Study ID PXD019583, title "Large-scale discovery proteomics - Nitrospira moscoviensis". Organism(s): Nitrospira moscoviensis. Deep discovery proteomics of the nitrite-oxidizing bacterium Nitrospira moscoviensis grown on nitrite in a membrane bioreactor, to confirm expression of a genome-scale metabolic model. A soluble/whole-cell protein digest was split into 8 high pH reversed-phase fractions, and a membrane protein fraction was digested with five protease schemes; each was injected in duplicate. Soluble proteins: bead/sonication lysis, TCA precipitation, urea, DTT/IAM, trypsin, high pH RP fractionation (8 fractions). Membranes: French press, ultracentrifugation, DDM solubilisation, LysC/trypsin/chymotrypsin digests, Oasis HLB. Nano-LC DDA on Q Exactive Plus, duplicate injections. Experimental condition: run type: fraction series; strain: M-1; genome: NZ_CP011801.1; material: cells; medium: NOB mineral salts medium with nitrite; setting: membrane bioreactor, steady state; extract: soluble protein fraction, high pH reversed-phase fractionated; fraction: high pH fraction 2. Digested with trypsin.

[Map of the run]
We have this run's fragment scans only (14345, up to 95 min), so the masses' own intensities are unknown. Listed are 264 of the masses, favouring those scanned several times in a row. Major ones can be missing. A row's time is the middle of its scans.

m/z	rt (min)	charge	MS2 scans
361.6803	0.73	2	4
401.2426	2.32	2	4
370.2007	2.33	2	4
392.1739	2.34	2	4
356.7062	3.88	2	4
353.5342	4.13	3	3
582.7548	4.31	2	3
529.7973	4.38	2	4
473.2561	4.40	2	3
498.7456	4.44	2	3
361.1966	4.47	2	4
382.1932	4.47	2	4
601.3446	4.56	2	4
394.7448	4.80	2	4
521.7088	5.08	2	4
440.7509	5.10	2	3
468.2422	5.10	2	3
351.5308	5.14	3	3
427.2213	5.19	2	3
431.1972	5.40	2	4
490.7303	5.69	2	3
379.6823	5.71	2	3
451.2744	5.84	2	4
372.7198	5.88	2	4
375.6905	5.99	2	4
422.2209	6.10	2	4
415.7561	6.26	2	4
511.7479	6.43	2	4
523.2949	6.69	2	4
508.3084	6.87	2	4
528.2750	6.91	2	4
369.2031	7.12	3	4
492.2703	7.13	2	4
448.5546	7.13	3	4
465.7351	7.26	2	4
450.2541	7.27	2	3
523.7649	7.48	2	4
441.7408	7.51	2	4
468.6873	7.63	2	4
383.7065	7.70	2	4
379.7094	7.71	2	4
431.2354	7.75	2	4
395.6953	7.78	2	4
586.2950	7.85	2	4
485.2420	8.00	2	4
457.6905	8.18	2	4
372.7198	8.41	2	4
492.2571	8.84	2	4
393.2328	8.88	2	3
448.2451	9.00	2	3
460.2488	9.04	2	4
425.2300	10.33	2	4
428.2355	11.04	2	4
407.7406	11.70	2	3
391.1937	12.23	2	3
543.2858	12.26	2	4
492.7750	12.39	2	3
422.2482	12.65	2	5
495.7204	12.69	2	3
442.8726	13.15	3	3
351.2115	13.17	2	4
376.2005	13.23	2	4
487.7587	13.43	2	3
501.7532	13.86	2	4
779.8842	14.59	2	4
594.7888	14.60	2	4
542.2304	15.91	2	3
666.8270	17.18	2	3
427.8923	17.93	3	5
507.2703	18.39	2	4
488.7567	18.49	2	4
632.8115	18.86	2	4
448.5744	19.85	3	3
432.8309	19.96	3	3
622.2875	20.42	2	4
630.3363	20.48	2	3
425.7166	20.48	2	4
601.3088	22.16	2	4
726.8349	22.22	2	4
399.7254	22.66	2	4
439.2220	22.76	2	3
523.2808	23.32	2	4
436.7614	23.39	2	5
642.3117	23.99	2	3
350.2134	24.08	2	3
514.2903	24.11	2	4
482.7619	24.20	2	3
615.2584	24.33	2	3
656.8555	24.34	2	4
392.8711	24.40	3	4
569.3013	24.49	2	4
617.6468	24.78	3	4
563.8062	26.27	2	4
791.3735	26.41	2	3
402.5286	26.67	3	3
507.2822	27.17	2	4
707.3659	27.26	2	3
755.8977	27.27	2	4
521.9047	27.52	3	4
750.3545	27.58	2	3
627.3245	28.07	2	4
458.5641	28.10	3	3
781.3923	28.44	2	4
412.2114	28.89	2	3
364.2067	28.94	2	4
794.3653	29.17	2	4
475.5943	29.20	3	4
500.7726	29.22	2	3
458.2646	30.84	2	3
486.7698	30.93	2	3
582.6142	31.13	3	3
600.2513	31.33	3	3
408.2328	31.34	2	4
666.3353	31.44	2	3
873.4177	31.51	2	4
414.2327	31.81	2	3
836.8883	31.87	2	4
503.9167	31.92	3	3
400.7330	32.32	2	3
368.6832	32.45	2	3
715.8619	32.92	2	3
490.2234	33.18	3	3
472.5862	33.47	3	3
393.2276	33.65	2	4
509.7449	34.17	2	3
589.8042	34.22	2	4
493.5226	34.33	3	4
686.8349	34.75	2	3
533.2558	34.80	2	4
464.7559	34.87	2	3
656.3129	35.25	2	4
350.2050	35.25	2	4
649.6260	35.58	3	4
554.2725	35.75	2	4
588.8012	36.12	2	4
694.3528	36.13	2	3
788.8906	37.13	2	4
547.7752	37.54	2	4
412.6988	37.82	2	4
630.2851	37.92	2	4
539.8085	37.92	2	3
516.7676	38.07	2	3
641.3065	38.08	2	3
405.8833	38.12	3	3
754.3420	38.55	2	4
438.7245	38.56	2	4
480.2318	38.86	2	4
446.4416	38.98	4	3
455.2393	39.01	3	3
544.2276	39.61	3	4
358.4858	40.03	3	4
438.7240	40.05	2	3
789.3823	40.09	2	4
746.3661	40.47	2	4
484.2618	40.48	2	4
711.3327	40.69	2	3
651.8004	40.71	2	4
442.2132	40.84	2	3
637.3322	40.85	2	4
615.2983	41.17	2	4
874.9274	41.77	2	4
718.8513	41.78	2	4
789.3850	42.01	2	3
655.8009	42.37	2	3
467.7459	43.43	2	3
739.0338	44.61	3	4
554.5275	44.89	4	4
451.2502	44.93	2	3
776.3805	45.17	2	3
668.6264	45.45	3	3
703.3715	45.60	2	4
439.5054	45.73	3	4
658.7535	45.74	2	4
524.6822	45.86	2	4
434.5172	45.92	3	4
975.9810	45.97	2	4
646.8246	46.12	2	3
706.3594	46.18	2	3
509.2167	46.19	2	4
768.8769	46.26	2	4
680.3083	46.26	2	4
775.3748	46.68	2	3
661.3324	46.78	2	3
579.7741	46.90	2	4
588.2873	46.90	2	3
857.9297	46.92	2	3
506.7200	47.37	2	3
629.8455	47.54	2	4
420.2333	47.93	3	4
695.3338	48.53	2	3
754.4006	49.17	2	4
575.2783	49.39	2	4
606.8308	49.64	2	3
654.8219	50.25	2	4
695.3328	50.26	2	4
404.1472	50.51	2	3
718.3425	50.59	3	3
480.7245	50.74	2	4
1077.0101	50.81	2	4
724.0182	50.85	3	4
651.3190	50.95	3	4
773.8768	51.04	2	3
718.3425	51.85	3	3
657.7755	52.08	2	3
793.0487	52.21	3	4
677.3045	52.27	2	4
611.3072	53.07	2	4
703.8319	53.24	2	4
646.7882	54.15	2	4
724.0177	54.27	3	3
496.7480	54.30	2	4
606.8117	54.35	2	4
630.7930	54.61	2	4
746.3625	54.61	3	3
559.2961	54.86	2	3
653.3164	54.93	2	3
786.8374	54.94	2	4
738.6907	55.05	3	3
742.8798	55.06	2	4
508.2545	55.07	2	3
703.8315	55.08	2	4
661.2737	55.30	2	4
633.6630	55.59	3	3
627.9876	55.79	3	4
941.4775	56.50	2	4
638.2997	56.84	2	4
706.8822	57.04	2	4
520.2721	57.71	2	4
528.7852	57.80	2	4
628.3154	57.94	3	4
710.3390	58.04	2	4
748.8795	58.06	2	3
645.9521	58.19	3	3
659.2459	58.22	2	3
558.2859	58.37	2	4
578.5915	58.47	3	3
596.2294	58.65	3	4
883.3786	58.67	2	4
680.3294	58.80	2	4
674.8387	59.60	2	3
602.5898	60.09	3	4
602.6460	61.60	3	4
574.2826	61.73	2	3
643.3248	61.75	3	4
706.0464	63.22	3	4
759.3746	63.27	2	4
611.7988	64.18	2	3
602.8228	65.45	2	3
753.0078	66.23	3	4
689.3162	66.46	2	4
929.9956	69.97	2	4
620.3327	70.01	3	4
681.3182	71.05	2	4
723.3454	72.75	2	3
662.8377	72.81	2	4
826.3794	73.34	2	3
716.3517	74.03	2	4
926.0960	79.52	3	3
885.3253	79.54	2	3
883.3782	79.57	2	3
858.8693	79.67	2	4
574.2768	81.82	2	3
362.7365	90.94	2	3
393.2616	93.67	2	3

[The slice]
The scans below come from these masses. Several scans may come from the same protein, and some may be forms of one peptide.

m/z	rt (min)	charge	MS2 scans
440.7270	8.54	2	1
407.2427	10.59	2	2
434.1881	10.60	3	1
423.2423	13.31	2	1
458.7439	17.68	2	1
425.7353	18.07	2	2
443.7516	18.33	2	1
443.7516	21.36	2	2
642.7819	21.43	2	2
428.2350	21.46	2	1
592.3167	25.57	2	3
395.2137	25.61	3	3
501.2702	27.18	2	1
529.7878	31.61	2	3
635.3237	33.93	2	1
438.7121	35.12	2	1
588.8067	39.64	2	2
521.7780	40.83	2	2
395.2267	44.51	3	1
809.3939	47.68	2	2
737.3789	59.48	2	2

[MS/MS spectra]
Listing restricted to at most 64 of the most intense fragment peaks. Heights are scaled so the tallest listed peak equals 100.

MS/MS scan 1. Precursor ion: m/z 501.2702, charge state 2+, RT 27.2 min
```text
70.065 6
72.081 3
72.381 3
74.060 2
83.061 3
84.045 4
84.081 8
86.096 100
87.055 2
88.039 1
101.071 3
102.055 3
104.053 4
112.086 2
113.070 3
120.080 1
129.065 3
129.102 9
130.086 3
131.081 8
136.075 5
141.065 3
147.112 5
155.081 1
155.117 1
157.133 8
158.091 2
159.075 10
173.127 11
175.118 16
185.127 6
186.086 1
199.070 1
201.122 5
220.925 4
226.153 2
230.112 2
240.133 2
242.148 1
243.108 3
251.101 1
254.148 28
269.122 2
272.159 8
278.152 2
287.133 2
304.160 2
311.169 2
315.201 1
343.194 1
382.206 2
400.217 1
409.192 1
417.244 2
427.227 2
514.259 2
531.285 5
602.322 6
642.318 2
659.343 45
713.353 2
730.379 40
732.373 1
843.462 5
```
Peptide matches:
* ASLAGANLER [0.99]
Protein: Pentapeptide repeat protein (NITMOv2_3836, A0A0K2GGY8)
Peak annotations:
84.045,imm(E-H2O)
86.096,imm(L/I)
87.055,imm(N)
101.071,internal-AG-CO
102.055,imm(E)
112.086,imm(R-NH3)
129.065,internal-AG
131.081,a2
141.065,b2-H2O
157.133,internal-LA-CO
158.091,y1-NH3
159.075,b2
173.127,internal-SL-CO
175.118,y1
185.127,internal-LA
186.086,internal-AN
201.122,internal-SL
242.148,internal-LAG
243.108,internal-GAN
254.148,b3-H2O
272.159,b3
287.133,y2-NH3
304.160,y2
315.201,a4
343.194,b4
382.206,b5-H2O
400.217,b5
417.244,y3
514.259,y4-NH3
531.285,y4
602.322,y5
642.318,y6-NH3
659.343,y6
713.353,y7-NH3
730.379,y7
843.462,y8

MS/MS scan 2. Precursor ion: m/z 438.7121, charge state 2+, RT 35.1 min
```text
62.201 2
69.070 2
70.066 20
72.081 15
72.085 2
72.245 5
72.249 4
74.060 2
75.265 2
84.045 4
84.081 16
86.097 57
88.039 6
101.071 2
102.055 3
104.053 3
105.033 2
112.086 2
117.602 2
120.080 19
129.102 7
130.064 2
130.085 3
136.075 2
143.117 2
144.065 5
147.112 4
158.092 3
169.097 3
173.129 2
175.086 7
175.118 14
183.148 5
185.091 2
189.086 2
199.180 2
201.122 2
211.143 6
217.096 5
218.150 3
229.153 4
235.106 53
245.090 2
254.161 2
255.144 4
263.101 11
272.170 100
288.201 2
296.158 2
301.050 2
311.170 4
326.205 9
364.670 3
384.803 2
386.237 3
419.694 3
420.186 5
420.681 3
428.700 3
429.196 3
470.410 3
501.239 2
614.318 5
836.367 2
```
Peptide matches:
* DFINDPR [0.85]
Protein: DUF547 domain-containing protein (NITMOv2_1014, A0A0K2G905)
Peak annotations:
70.066,imm(P)
86.097,imm(L/I)
88.039,a1
112.086,imm(R-NH3)
120.080,imm(F)
158.092,y1-NH3
175.118,y1
235.106,a2
245.090,b2-H2O
254.161,y2-H2O
255.144,y2-NH3
263.101,b2
272.170,y2
501.239,y4
614.318,y5

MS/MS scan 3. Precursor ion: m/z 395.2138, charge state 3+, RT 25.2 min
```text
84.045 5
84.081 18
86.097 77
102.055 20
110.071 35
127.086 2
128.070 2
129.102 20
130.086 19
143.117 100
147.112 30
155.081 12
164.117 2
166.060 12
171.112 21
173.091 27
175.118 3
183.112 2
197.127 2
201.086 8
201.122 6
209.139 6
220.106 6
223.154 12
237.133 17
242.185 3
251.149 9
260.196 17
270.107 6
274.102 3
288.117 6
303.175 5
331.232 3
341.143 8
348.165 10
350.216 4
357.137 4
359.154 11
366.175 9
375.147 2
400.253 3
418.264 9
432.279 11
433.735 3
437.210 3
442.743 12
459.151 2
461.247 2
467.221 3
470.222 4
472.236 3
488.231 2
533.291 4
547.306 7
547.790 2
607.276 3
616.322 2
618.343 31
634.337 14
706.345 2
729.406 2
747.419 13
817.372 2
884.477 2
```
Peptide matches:
* AEVHITDGTIK [0.99]
Protein: Uncharacterized protein (NITMOv2_3179, A0A0K2GF44)
Peak annotations:
84.045,imm(E-H2O)
84.081,imm(K-NH3)
86.097,imm(L/I)
102.055,imm(E)
110.071,imm(H)
129.102,y1-H2O
130.086,y1-NH3
147.112,y1
173.091,a2
201.086,b2
201.122,y4-NH3 2+
209.139,internal-VH-CO
223.154,internal-HI-CO
237.133,internal-VH
242.185,y2-H2O
251.149,internal-HI
260.196,y2
274.102,internal-TDG
348.165,internal-EVH-H2O
350.216,internal-VHI
366.175,internal-EVH
375.147,internal-TDGT
400.253,y4-H2O
418.264,y4
433.735,y8-H2O 2+
437.210,b4
442.743,y8 2+
467.221,internal-HITD
533.291,y5
547.790,y10-H2O 2+
616.322,y6-H2O
634.337,y6
729.406,y7-H2O
747.419,y7
884.477,y8
Probably mixed in: GLADTALK (2+, m/z 394.73): b2 171.112, y3 331.232, y4 432.279, y5 547.306, y6 618.343

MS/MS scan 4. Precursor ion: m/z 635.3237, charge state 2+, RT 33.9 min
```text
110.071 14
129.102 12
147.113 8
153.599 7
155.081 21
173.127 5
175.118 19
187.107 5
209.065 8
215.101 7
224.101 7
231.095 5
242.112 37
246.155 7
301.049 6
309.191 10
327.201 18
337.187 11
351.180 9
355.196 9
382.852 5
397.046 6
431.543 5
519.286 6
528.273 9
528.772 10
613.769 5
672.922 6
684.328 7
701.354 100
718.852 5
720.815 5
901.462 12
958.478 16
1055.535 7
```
Peptide matches:
* VDPGSLPTEQAR [0.99]
Protein: DUF547 domain-containing protein (NITMOv2_1014, A0A0K2G905)
Peak annotations:
155.081,internal-PG
175.118,y1
187.107,a2
215.101,b2
224.101,internal-PGS-H2O
231.095,internal-TE
242.112,internal-PGS
246.155,y2
351.180,y6 2+
355.196,internal-PGSL
528.273,y10 2+
528.772,y10 2+ iso1
684.328,y6-NH3
701.354,y6
901.462,y8
958.478,y9
1055.535,y10

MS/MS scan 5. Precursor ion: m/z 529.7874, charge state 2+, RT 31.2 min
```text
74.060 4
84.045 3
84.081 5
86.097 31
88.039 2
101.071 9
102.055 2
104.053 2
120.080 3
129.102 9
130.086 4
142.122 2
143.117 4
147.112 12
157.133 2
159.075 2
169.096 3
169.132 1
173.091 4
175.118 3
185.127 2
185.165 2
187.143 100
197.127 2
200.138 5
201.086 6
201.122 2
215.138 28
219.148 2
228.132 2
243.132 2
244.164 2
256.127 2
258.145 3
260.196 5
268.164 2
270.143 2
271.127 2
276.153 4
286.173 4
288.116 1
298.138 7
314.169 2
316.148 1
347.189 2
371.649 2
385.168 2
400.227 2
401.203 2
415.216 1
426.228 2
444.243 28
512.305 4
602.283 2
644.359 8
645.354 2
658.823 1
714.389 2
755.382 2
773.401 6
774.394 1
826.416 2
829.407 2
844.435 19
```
Peptide matches:
* TLAELSPAEK [0.99]
Protein: dITP/XTP pyrophosphatase (NITMOv2_2362, A0A0K2GDU1)
Peak annotations:
74.060,a1
84.045,imm(E-H2O)
84.081,imm(K-NH3)
86.097,imm(L/I)
102.055,imm(E)
129.102,y1-H2O
130.086,y1-NH3
147.112,y1
157.133,internal-LA-CO
169.096,internal-PA
173.091,internal-AE-CO
185.127,internal-LA
187.143,a2
197.127,b2-H2O
201.086,internal-AE
201.122,internal-LS
215.138,b2
243.132,internal-EL
256.127,internal-SPA
258.145,y2-H2O
268.164,b3-H2O
276.153,y2
286.173,b3
298.138,internal-PAE
314.169,y6-NH3 2+
347.189,y3
385.168,internal-SPAE
401.203,internal-AELS
415.216,b4
426.228,y4-H2O
444.243,y4
644.359,y6
755.382,y7-H2O
773.401,y7
844.435,y8

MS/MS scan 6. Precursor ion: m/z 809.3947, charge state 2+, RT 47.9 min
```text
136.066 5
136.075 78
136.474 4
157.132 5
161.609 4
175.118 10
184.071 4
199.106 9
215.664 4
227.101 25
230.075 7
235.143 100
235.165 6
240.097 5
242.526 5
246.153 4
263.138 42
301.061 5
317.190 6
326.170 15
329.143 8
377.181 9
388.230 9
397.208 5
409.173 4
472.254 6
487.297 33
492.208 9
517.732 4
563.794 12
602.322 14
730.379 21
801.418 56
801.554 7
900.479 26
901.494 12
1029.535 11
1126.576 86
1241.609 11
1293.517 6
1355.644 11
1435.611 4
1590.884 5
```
Peptide matches:
* YVNDPEVAQDVAAAR [0.99]
Protein: DUF547 domain-containing protein (NITMOv2_1014, A0A0K2G905)
Peak annotations:
136.075,imm(Y)
175.118,y1
199.106,internal-PE-CO
227.101,internal-PE
230.075,internal-ND
235.143,a2
246.153,y2
263.138,b2
317.190,y3
326.170,internal-PEV
329.143,internal-VND
377.181,b3
388.230,y4
397.208,internal-PEVA
487.297,y5
492.208,b4
563.794,y11 2+
602.322,y6
730.379,y7
801.418,y8
900.479,y9
1029.535,y10
1126.576,y11
1241.609,y12
1355.644,y13

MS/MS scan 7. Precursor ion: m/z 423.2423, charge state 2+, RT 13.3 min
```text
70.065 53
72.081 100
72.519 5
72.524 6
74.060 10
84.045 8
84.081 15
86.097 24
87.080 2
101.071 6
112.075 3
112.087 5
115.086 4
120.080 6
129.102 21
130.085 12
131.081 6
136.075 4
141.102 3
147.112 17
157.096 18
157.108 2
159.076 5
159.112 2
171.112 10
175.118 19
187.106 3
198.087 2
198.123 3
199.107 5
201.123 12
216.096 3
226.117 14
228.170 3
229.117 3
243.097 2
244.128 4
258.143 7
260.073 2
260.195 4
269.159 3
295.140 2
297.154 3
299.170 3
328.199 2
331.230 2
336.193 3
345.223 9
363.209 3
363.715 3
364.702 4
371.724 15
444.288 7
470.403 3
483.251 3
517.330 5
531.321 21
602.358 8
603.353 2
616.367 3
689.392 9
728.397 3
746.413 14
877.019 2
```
Peptide matches:
* VGSASVAVR [0.99]
Protein: Rhodanese domain-containing protein (NITMOv2_1005, A0A0K2GA36)
Peak annotations:
72.081,imm(V)
112.087,imm(R-NH3)
129.102,a2
131.081,internal-SA-CO
157.096,b2
157.108,y1-H2O
159.076,internal-SA
159.112,internal-SV-CO
171.112,internal-VA
175.118,y1
187.106,internal-SV
198.087,internal-GSA-H2O
216.096,internal-GSA
226.117,b3-H2O
244.128,b3
258.143,internal-ASV
297.154,b4-H2O
328.199,y3-NH3
336.193,y7-H2O 2+
345.223,y3
364.702,y8-H2O 2+
444.288,y4
483.251,b6-H2O
531.321,y5
602.358,y6
689.392,y7
728.397,y8-H2O
746.413,y8

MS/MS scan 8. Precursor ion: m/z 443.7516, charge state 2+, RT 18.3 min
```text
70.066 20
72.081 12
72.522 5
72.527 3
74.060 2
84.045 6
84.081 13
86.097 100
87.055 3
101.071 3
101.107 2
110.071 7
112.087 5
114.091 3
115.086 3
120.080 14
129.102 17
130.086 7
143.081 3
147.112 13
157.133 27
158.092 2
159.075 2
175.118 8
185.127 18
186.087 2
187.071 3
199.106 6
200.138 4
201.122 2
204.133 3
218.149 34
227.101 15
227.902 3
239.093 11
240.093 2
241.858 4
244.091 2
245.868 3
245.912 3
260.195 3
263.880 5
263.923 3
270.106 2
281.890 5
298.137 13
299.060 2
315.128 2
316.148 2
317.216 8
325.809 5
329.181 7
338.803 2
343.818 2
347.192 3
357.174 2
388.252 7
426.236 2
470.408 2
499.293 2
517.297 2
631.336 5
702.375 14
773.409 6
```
Peptide matches:
* LAANEAGLK [0.99]
Protein: Rhodanese domain-containing protein (NITMOv2_1005, A0A0K2GA36)
Peak annotations:
84.045,imm(E-H2O)
84.081,imm(K-NH3)
86.097,imm(L/I)
87.055,imm(N)
101.107,imm(K)
115.086,internal-AA-CO
129.102,y1-H2O
130.086,y1-NH3
143.081,internal-AA
147.112,y1
157.133,a2
158.092,internal-AN-CO
185.127,b2
186.087,internal-AN
244.091,internal-NE
260.195,y2
315.128,internal-ANE
317.216,y3
388.252,y4
517.297,y5
631.336,y6
702.375,y7
773.409,y8

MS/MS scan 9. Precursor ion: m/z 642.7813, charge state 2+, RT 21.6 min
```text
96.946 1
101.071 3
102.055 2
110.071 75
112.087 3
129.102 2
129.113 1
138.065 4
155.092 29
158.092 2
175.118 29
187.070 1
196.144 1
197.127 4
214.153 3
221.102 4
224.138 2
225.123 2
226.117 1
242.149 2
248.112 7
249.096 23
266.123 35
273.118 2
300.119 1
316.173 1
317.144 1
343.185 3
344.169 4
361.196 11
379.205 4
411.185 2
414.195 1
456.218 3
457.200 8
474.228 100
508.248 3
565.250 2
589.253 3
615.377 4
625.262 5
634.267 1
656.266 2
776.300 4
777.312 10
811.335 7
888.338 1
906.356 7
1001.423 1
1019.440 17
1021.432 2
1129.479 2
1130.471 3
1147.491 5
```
Peptide matches:
* HQLEGMDPSDR [0.99]
Protein: Uncharacterized protein (NITMOv2_0635, A0A0K2G7X3)
Peak annotations:
101.071,imm(Q)
102.055,imm(E)
110.071,imm(H)
112.087,imm(R-NH3)
129.113,imm(R)
158.092,y1-NH3
175.118,y1
187.070,internal-EG
214.153,internal-QL-CO
242.149,internal-QL
248.112,b2-H2O
249.096,b2-NH3
266.123,b2
273.118,y2-NH3
300.119,internal-DPS
361.196,b3-H2O
379.205,b3
456.218,y4-H2O
457.200,y4-NH3
474.228,y4
508.248,b4
565.250,y10-H2O 2+
589.253,y5
634.267,p-NH3 2+
777.312,y7
811.335,b7
888.338,y8-H2O
906.356,y8
1001.423,y9-H2O
1019.440,y9
1129.479,y10-H2O
1130.471,y10-NH3
1147.491,y10

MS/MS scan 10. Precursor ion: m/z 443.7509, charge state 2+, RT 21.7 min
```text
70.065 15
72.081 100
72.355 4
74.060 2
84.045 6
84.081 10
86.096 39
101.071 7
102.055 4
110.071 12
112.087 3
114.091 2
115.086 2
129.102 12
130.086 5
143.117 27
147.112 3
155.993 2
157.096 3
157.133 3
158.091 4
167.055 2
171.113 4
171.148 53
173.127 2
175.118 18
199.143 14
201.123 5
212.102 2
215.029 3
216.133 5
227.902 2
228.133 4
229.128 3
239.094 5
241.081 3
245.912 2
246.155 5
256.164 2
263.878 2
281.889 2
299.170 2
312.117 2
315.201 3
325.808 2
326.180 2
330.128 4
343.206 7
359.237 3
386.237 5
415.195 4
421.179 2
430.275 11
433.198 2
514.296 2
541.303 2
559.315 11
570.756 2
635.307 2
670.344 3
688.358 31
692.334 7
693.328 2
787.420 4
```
Peptide matches:
* VVEEALAR [0.99]
Protein: Lipoprotein (NITMOv2_3711, A0A0K2GGL1)
Peak annotations:
72.081,imm(V)
84.045,imm(E-H2O)
86.096,imm(L/I)
102.055,imm(E)
112.087,imm(R-NH3)
158.091,y1-NH3
171.148,a2
175.118,y1
199.143,b2
229.128,y2-NH3
246.155,y2
256.164,internal-ALA
312.117,internal-EEA-H2O
330.128,internal-EEA
359.237,y3
430.275,y4
541.303,y5-H2O
559.315,y5
670.344,y6-H2O
688.358,y6
787.420,y7
Probably mixed in: GLQEAHGYEPAR (3+, m/z 443.22): b2 171.113, b3 299.170, y3 343.206, y5 635.307, y6 692.334, b7 693.328

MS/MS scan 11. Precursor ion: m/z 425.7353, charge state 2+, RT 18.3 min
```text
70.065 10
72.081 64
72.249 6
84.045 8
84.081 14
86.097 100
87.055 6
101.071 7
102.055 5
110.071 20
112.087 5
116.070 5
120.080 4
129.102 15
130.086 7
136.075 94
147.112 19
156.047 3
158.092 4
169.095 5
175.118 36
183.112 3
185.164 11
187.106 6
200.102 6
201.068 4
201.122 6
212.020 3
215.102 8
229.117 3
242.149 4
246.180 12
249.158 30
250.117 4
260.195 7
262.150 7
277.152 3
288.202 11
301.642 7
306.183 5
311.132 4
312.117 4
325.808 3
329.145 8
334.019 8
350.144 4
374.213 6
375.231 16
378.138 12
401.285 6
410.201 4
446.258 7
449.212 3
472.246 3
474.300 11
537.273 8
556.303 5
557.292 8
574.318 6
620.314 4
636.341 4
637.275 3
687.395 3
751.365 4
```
Peptide matches:
* YLQAEVK [0.98]
Protein: Putative Universal stress protein UspA (NITMOv2_3819, A0A0K2GH77)
Peak annotations:
72.081,imm(V)
84.045,imm(E-H2O)
84.081,imm(K-NH3)
86.097,imm(L/I)
101.071,imm(Q)
102.055,imm(E)
129.102,y1-H2O
130.086,y1-NH3
136.075,imm(Y)
147.112,y1
200.102,internal-QA
201.122,internal-EV-CO
229.117,internal-EV
242.149,internal-LQ
246.180,y2
249.158,a2
277.152,b2
311.132,internal-QAE-H2O
329.145,internal-QAE
446.258,y4
556.303,y5-H2O
557.292,y5-NH3
574.318,y5
687.395,y6
Probably mixed in: VDVYAQR (2+, m/z 425.72): y1 175.118, b2 215.102, y3 374.213, y4 537.273, y5 636.341, y6 751.365

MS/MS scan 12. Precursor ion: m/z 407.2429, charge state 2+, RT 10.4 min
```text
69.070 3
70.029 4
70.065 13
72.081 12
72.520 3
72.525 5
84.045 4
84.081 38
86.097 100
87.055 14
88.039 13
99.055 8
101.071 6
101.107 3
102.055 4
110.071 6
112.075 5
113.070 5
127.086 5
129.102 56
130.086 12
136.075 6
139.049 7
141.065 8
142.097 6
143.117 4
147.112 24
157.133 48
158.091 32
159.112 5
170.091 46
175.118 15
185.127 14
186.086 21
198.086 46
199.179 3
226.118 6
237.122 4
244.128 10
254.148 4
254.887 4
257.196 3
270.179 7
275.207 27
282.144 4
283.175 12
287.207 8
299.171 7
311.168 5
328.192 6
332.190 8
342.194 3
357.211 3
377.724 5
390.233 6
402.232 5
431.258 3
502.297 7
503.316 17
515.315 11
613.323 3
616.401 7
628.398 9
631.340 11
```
Peptide matches: not identified

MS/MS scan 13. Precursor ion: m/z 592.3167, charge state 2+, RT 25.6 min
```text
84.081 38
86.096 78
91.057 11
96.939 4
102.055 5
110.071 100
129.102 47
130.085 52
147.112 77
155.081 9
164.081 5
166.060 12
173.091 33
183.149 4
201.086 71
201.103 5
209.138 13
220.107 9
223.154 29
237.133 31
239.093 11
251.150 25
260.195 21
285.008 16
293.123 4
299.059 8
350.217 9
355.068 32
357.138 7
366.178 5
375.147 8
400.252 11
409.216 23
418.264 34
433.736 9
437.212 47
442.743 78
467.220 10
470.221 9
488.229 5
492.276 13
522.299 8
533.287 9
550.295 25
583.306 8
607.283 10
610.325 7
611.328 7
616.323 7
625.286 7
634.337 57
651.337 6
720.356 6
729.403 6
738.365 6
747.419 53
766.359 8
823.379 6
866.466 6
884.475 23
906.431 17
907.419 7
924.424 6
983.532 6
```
The same neutral mass as scan 3, in a different charge state and at about the same time. Shared peaks include that scan's y1, y2, y4, y5, y6, y7, y8 and y8 2+.
Peptide matches:
* AEVHITDGTIK [0.99]
Protein: Uncharacterized protein (NITMOv2_3179, A0A0K2GF44)
Peak annotations:
84.081,imm(K-NH3)
86.096,imm(L/I)
102.055,imm(E)
110.071,imm(H)
129.102,y1-H2O
130.085,y1-NH3
147.112,y1
173.091,a2
201.086,b2
209.138,internal-VH-CO
223.154,internal-HI-CO
237.133,internal-VH
251.150,internal-HI
260.195,y2
350.217,internal-VHI
366.178,internal-EVH
375.147,internal-TDGT
400.252,y4-H2O
409.216,a4
418.264,y4
433.736,y8-H2O 2+
437.212,b4
442.743,y8 2+
467.220,internal-HITD
492.276,y9 2+
522.299,a5
533.287,y5
550.295,b5
583.306,p-H2O 2+
616.323,y6-H2O
634.337,y6
651.337,b6
729.403,y7-H2O
747.419,y7
866.466,y8-H2O
884.475,y8
906.431,b9-H2O

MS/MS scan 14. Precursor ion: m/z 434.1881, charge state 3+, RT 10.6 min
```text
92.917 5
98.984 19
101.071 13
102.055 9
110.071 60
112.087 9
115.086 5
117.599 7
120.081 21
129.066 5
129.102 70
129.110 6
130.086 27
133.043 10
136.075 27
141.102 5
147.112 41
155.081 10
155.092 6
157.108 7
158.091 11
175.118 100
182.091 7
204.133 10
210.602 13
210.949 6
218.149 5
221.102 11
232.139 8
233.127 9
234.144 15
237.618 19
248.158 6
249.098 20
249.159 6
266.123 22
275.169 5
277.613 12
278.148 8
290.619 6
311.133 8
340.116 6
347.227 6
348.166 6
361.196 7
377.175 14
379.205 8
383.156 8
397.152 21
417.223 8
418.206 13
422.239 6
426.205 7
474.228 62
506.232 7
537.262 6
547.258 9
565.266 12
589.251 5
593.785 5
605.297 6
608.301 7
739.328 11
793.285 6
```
Against scan 9, this peptide measures about 15.99 Da heavier. Recurring here: that scan's b2, b3, y1, y4 and y5.
Peptide matches:
* HQLEGM(ox)DPSDR [0.99]
Protein: Uncharacterized protein (NITMOv2_0635, A0A0K2G7X3)
Peak annotations:
101.071,imm(Q)
102.055,imm(E)
110.071,imm(H)
112.087,imm(R-NH3)
157.108,y1-H2O
158.091,y1-NH3
175.118,y1
237.618,y4 2+
249.098,b2-NH3
266.123,b2
361.196,b3-H2O
377.175,y3
379.205,b3
397.152,y7 2+
474.228,y4
547.258,b5-H2O
565.266,b5
589.251,y5

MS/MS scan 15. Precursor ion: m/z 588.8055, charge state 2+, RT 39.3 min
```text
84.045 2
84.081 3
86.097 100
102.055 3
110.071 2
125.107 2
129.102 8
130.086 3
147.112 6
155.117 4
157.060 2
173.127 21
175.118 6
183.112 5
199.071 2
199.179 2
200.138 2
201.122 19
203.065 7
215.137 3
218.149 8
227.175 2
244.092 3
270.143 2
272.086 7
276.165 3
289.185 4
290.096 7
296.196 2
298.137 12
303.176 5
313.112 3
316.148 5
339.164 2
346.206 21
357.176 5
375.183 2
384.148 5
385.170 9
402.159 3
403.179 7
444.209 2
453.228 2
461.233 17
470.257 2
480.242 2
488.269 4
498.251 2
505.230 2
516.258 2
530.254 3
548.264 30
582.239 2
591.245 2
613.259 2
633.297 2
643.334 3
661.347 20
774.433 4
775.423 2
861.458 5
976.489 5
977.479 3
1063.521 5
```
Peptide matches:
* LSDSLLSN(deam)GAAK [0.99]
Protein: Squalene--hopene cyclase (shc, A0A0K2G895)
Peak annotations:
84.081,imm(K-NH3)
86.097,imm(L/I)
129.102,y1-H2O
130.086,y1-NH3
147.112,y1
173.127,a2
183.112,b2-H2O
199.179,internal-LL-CO
200.138,y2-H2O
201.122,b2
203.065,internal-SD
218.149,y2
227.175,internal-LL
244.092,internal-N(deam)GA
272.086,internal-SDS-H2O
289.185,y3
290.096,internal-SDS
298.137,b3-H2O
316.148,b3
346.206,y4
375.183,a4
385.170,b4-H2O
403.179,b4
444.209,y5-NH3
461.233,y5
488.269,a5
498.251,b5-H2O
516.258,b5
530.254,y6-H2O
548.264,y6
643.334,y7-H2O
661.347,y7
774.433,y8
861.458,y9
976.489,y10
1063.521,y11

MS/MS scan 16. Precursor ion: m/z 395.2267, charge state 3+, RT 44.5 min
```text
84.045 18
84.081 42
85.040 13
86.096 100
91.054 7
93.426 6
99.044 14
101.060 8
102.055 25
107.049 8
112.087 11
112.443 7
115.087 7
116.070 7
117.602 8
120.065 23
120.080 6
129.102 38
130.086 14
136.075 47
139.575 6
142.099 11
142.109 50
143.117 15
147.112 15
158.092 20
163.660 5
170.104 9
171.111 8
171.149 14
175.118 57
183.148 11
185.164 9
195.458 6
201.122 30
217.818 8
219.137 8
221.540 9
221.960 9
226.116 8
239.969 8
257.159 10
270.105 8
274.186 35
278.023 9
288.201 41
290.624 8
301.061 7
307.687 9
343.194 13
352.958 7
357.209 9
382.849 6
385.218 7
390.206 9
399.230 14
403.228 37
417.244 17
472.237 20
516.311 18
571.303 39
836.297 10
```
Peptide matches:
* DLKDVPIEVR [0.99]
Protein: Lon protease (lon, A0A0K2GCP9)
Peak annotations:
84.045,imm(E-H2O)
84.081,imm(K-NH3)
86.096,imm(L/I)
102.055,imm(E)
112.087,imm(R-NH3)
158.092,y1-NH3
170.104,b3-H2O 2+
175.118,y1
201.122,a2
257.159,y2-NH3
274.186,y2
343.194,internal-KDV
357.209,b3
385.218,y3-H2O
403.228,y3
472.237,b4
516.311,y4
571.303,b5

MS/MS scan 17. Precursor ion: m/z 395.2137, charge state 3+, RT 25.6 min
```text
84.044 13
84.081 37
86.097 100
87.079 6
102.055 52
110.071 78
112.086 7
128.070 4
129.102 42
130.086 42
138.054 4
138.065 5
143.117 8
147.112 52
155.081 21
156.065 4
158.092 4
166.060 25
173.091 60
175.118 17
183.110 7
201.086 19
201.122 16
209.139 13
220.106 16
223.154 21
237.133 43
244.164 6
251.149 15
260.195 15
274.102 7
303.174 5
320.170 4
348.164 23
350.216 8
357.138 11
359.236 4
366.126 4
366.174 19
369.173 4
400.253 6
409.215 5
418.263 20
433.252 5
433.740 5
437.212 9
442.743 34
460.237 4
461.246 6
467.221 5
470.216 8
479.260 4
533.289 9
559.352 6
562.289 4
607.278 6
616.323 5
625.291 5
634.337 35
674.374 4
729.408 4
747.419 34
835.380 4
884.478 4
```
Same precursor as scan 3 and at about the same time. The peaks in common include that scan's y1, y2, y4, y5, y6, y7, y8 and y8 2+.
Peptide matches:
* AEVHITDGTIK [0.99]
Protein: Uncharacterized protein (NITMOv2_3179, A0A0K2GF44)
Peak annotations:
84.044,imm(E-H2O)
84.081,imm(K-NH3)
86.097,imm(L/I)
102.055,imm(E)
110.071,imm(H)
129.102,y1-H2O
130.086,y1-NH3
147.112,y1
173.091,a2
201.086,b2
201.122,y4-NH3 2+
209.139,internal-VH-CO
223.154,internal-HI-CO
237.133,internal-VH
251.149,internal-HI
260.195,y2
274.102,internal-TDG
348.164,internal-EVH-H2O
350.216,internal-VHI
366.174,internal-EVH
400.253,y4-H2O
409.215,a4
418.263,y4
433.740,y8-H2O 2+
437.212,b4
442.743,y8 2+
467.221,internal-HITD
479.260,internal-EVHI
533.289,y5
616.323,y6-H2O
634.337,y6
729.408,y7-H2O
747.419,y7
884.478,y8

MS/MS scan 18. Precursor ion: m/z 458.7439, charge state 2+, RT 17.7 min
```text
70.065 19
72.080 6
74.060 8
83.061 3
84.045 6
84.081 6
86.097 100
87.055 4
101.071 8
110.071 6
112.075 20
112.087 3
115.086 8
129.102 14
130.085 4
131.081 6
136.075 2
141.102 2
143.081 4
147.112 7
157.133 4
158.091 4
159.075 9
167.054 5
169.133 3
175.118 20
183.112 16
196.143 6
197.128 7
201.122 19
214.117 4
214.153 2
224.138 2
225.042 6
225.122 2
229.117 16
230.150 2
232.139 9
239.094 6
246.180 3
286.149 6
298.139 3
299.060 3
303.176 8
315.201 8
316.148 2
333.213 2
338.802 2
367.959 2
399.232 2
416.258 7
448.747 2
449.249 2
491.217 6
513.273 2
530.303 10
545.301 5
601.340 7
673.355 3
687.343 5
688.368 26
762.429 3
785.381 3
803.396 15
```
Peptide matches:
* LDSANLQR [0.99]
Protein: Pentapeptide repeat protein (NITMOv2_3836, A0A0K2GGY8)
Peak annotations:
84.045,imm(Q-NH3)
86.097,imm(L/I)
87.055,imm(N)
101.071,imm(Q)
112.087,imm(R-NH3)
131.081,internal-SA-CO
158.091,y1-NH3
159.075,internal-SA
175.118,y1
201.122,a2
229.117,b2
286.149,y2-NH3
298.139,b3-H2O
303.176,y2
316.148,b3
399.232,y3-NH3
416.258,y3
513.273,y4-NH3
530.303,y4
601.340,y5
688.368,y6
785.381,y7-H2O
803.396,y7

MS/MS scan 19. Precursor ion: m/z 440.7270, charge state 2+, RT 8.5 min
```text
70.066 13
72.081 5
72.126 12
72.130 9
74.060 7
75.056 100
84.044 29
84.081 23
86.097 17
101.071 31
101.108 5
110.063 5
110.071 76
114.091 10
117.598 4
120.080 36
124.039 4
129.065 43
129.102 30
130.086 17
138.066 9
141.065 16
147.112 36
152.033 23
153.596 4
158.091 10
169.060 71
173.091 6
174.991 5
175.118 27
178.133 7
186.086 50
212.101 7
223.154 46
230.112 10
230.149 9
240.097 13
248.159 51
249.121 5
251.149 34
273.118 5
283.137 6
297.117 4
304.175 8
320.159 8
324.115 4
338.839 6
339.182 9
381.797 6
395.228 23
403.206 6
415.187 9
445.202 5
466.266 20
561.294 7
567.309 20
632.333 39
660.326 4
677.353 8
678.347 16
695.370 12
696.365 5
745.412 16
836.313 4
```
Peptide matches:
* GQQTAFTK [0.99]
Protein: Pentapeptide repeat protein (NITMOv2_3836, A0A0K2GGY8)
Peak annotations:
74.060,imm(T)
84.044,imm(Q-NH3)
84.081,imm(K-NH3)
101.071,imm(Q)
101.108,imm(K)
120.080,imm(F)
129.102,y1-H2O
130.086,y1-NH3
147.112,y1
158.091,a2
169.060,b2-NH3
186.086,b2
230.149,y2-H2O
248.159,y2
297.117,b3-NH3
320.159,internal-TAF
339.182,y6-H2O 2+
395.228,y3
403.206,y7-H2O 2+
415.187,b4
466.266,y4
567.309,y5
677.353,y6-H2O
678.347,y6-NH3
695.370,y6

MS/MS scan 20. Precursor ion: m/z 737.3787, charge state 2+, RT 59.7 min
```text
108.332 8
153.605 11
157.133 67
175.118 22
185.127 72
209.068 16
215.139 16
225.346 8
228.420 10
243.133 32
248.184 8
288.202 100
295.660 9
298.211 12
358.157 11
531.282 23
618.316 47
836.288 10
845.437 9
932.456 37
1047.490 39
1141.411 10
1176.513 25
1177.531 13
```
Peptide matches:
* ALLEDSNLSGADLR [0.99]
Protein: Pentapeptide repeat protein (NITMOv2_3836, A0A0K2GGY8)
Peak annotations:
157.133,a2
175.118,y1
185.127,b2
215.139,internal-LE-CO
243.133,internal-LE
288.202,y2
298.211,b3
358.157,internal-LED
531.282,y5
618.316,y6
845.437,y8
1047.490,y10

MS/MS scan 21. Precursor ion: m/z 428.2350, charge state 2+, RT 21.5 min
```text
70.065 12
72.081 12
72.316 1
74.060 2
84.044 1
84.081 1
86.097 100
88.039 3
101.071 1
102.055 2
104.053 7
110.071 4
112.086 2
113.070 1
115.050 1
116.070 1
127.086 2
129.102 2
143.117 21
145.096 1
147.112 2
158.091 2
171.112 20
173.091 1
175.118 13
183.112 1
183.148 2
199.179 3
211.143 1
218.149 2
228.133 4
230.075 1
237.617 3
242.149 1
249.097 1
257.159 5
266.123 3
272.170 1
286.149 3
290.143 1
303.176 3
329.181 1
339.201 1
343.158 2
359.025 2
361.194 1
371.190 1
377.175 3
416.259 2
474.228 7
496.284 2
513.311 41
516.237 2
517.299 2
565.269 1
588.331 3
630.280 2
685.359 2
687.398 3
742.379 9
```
Peptide matches:
* LGGDPIQR [0.99]
Protein: inorganic diphosphatase (ppa, A0A0K2GBL8)
Peak annotations:
70.065,imm(P)
84.044,imm(Q-NH3)
86.097,imm(L/I)
88.039,imm(D)
101.071,imm(Q)
112.086,imm(R-NH3)
115.050,internal-GG
143.117,a2
158.091,y1-NH3
171.112,b2
175.118,y1
183.148,internal-PI-CO
211.143,internal-PI
228.133,b3
230.075,internal-GGD
242.149,internal-IQ
257.159,y4 2+
286.149,y2-NH3
303.176,y2
339.201,internal-PIQ
343.158,b4
416.259,y3
496.284,y4-NH3
513.311,y4
685.359,y6
742.379,y7

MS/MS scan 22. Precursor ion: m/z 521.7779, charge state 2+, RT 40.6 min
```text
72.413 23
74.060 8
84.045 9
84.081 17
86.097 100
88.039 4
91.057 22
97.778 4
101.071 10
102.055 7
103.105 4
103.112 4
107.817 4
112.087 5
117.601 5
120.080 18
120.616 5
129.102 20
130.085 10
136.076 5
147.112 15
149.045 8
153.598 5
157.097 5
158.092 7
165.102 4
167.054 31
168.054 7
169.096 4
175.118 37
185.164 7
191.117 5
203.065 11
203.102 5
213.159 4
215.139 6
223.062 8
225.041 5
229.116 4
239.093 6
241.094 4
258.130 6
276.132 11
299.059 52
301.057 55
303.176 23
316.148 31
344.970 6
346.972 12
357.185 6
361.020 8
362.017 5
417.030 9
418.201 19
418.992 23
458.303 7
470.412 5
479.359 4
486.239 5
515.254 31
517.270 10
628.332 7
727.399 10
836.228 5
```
Peptide matches:
* SDLVLPN(deam)GAR [0.99]
Protein: Pup deamidase/depupylase (dop, A0A0K2G8D5)
Peak annotations:
86.097,imm(L/I)
88.039,imm(D)
112.087,imm(R-NH3)
158.092,y1-NH3
175.118,y1
203.065,b2
258.130,y5 2+
303.176,y3
316.148,b3
418.201,y4
515.254,y5
628.332,y6
727.399,y7

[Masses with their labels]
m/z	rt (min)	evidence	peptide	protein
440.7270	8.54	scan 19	GQQTAFTK	Pentapeptide repeat protein (A0A0K2GGY8)
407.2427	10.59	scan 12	no label	-
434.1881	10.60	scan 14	HQLEGM(ox)DPSDR	Uncharacterized protein (A0A0K2G7X3)
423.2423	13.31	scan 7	VGSASVAVR	Rhodanese domain-containing protein (A0A0K2GA36)
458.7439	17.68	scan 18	LDSANLQR	Pentapeptide repeat protein (A0A0K2GGY8)
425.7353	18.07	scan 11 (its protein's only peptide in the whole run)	YLQAEVK	Putative Universal stress protein UspA (A0A0K2GH77) (rests on one peptide)
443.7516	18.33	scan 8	LAANEAGLK	Rhodanese domain-containing protein (A0A0K2GA36)
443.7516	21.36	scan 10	VVEEALAR	Lipoprotein (A0A0K2GGL1)
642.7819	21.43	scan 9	HQLEGMDPSDR	Uncharacterized protein (A0A0K2G7X3)
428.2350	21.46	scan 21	LGGDPIQR	ppa
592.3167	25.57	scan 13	AEVHITDGTIK	Uncharacterized protein (A0A0K2GF44)
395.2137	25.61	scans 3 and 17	AEVHITDGTIK	Uncharacterized protein (A0A0K2GF44)
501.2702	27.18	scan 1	ASLAGANLER	Pentapeptide repeat protein (A0A0K2GGY8)
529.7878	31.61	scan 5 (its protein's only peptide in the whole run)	TLAELSPAEK	dITP/XTP pyrophosphatase (A0A0K2GDU1) (rests on one peptide)
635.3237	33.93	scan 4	VDPGSLPTEQAR	DUF547 domain-containing protein (A0A0K2G905)
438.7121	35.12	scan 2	DFINDPR	DUF547 domain-containing protein (A0A0K2G905)
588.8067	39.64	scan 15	LSDSLLSN(deam)GAAK	shc
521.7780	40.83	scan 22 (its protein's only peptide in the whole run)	SDLVLPN(deam)GAR	dop (rests on one peptide)
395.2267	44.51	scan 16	DLKDVPIEVR	lon
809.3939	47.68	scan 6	YVNDPEVAQDVAAAR	DUF547 domain-containing protein (A0A0K2G905)
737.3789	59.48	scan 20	ALLEDSNLSGADLR	Pentapeptide repeat protein (A0A0K2GGY8)

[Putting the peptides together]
- Scans 1, 18, 19 and 20: 4 peptides of Pentapeptide repeat protein (NITMOv2_3836, A0A0K2GGY8). These scans cover residues 80-89, 120-133, 337-344 and 412-419 of its 468 residues.
- Scans 2, 4 and 6: 3 peptides of DUF547 domain-containing protein (NITMOv2_1014, A0A0K2G905). These scans cover residues 91-102, 199-205 and 243-257 of its 283 residues.
- Scans 7 and 8: 2 peptides of Rhodanese domain-containing protein (NITMOv2_1005, A0A0K2GA36). These scans cover residues 508-516 and 575-583 of its 933 residues.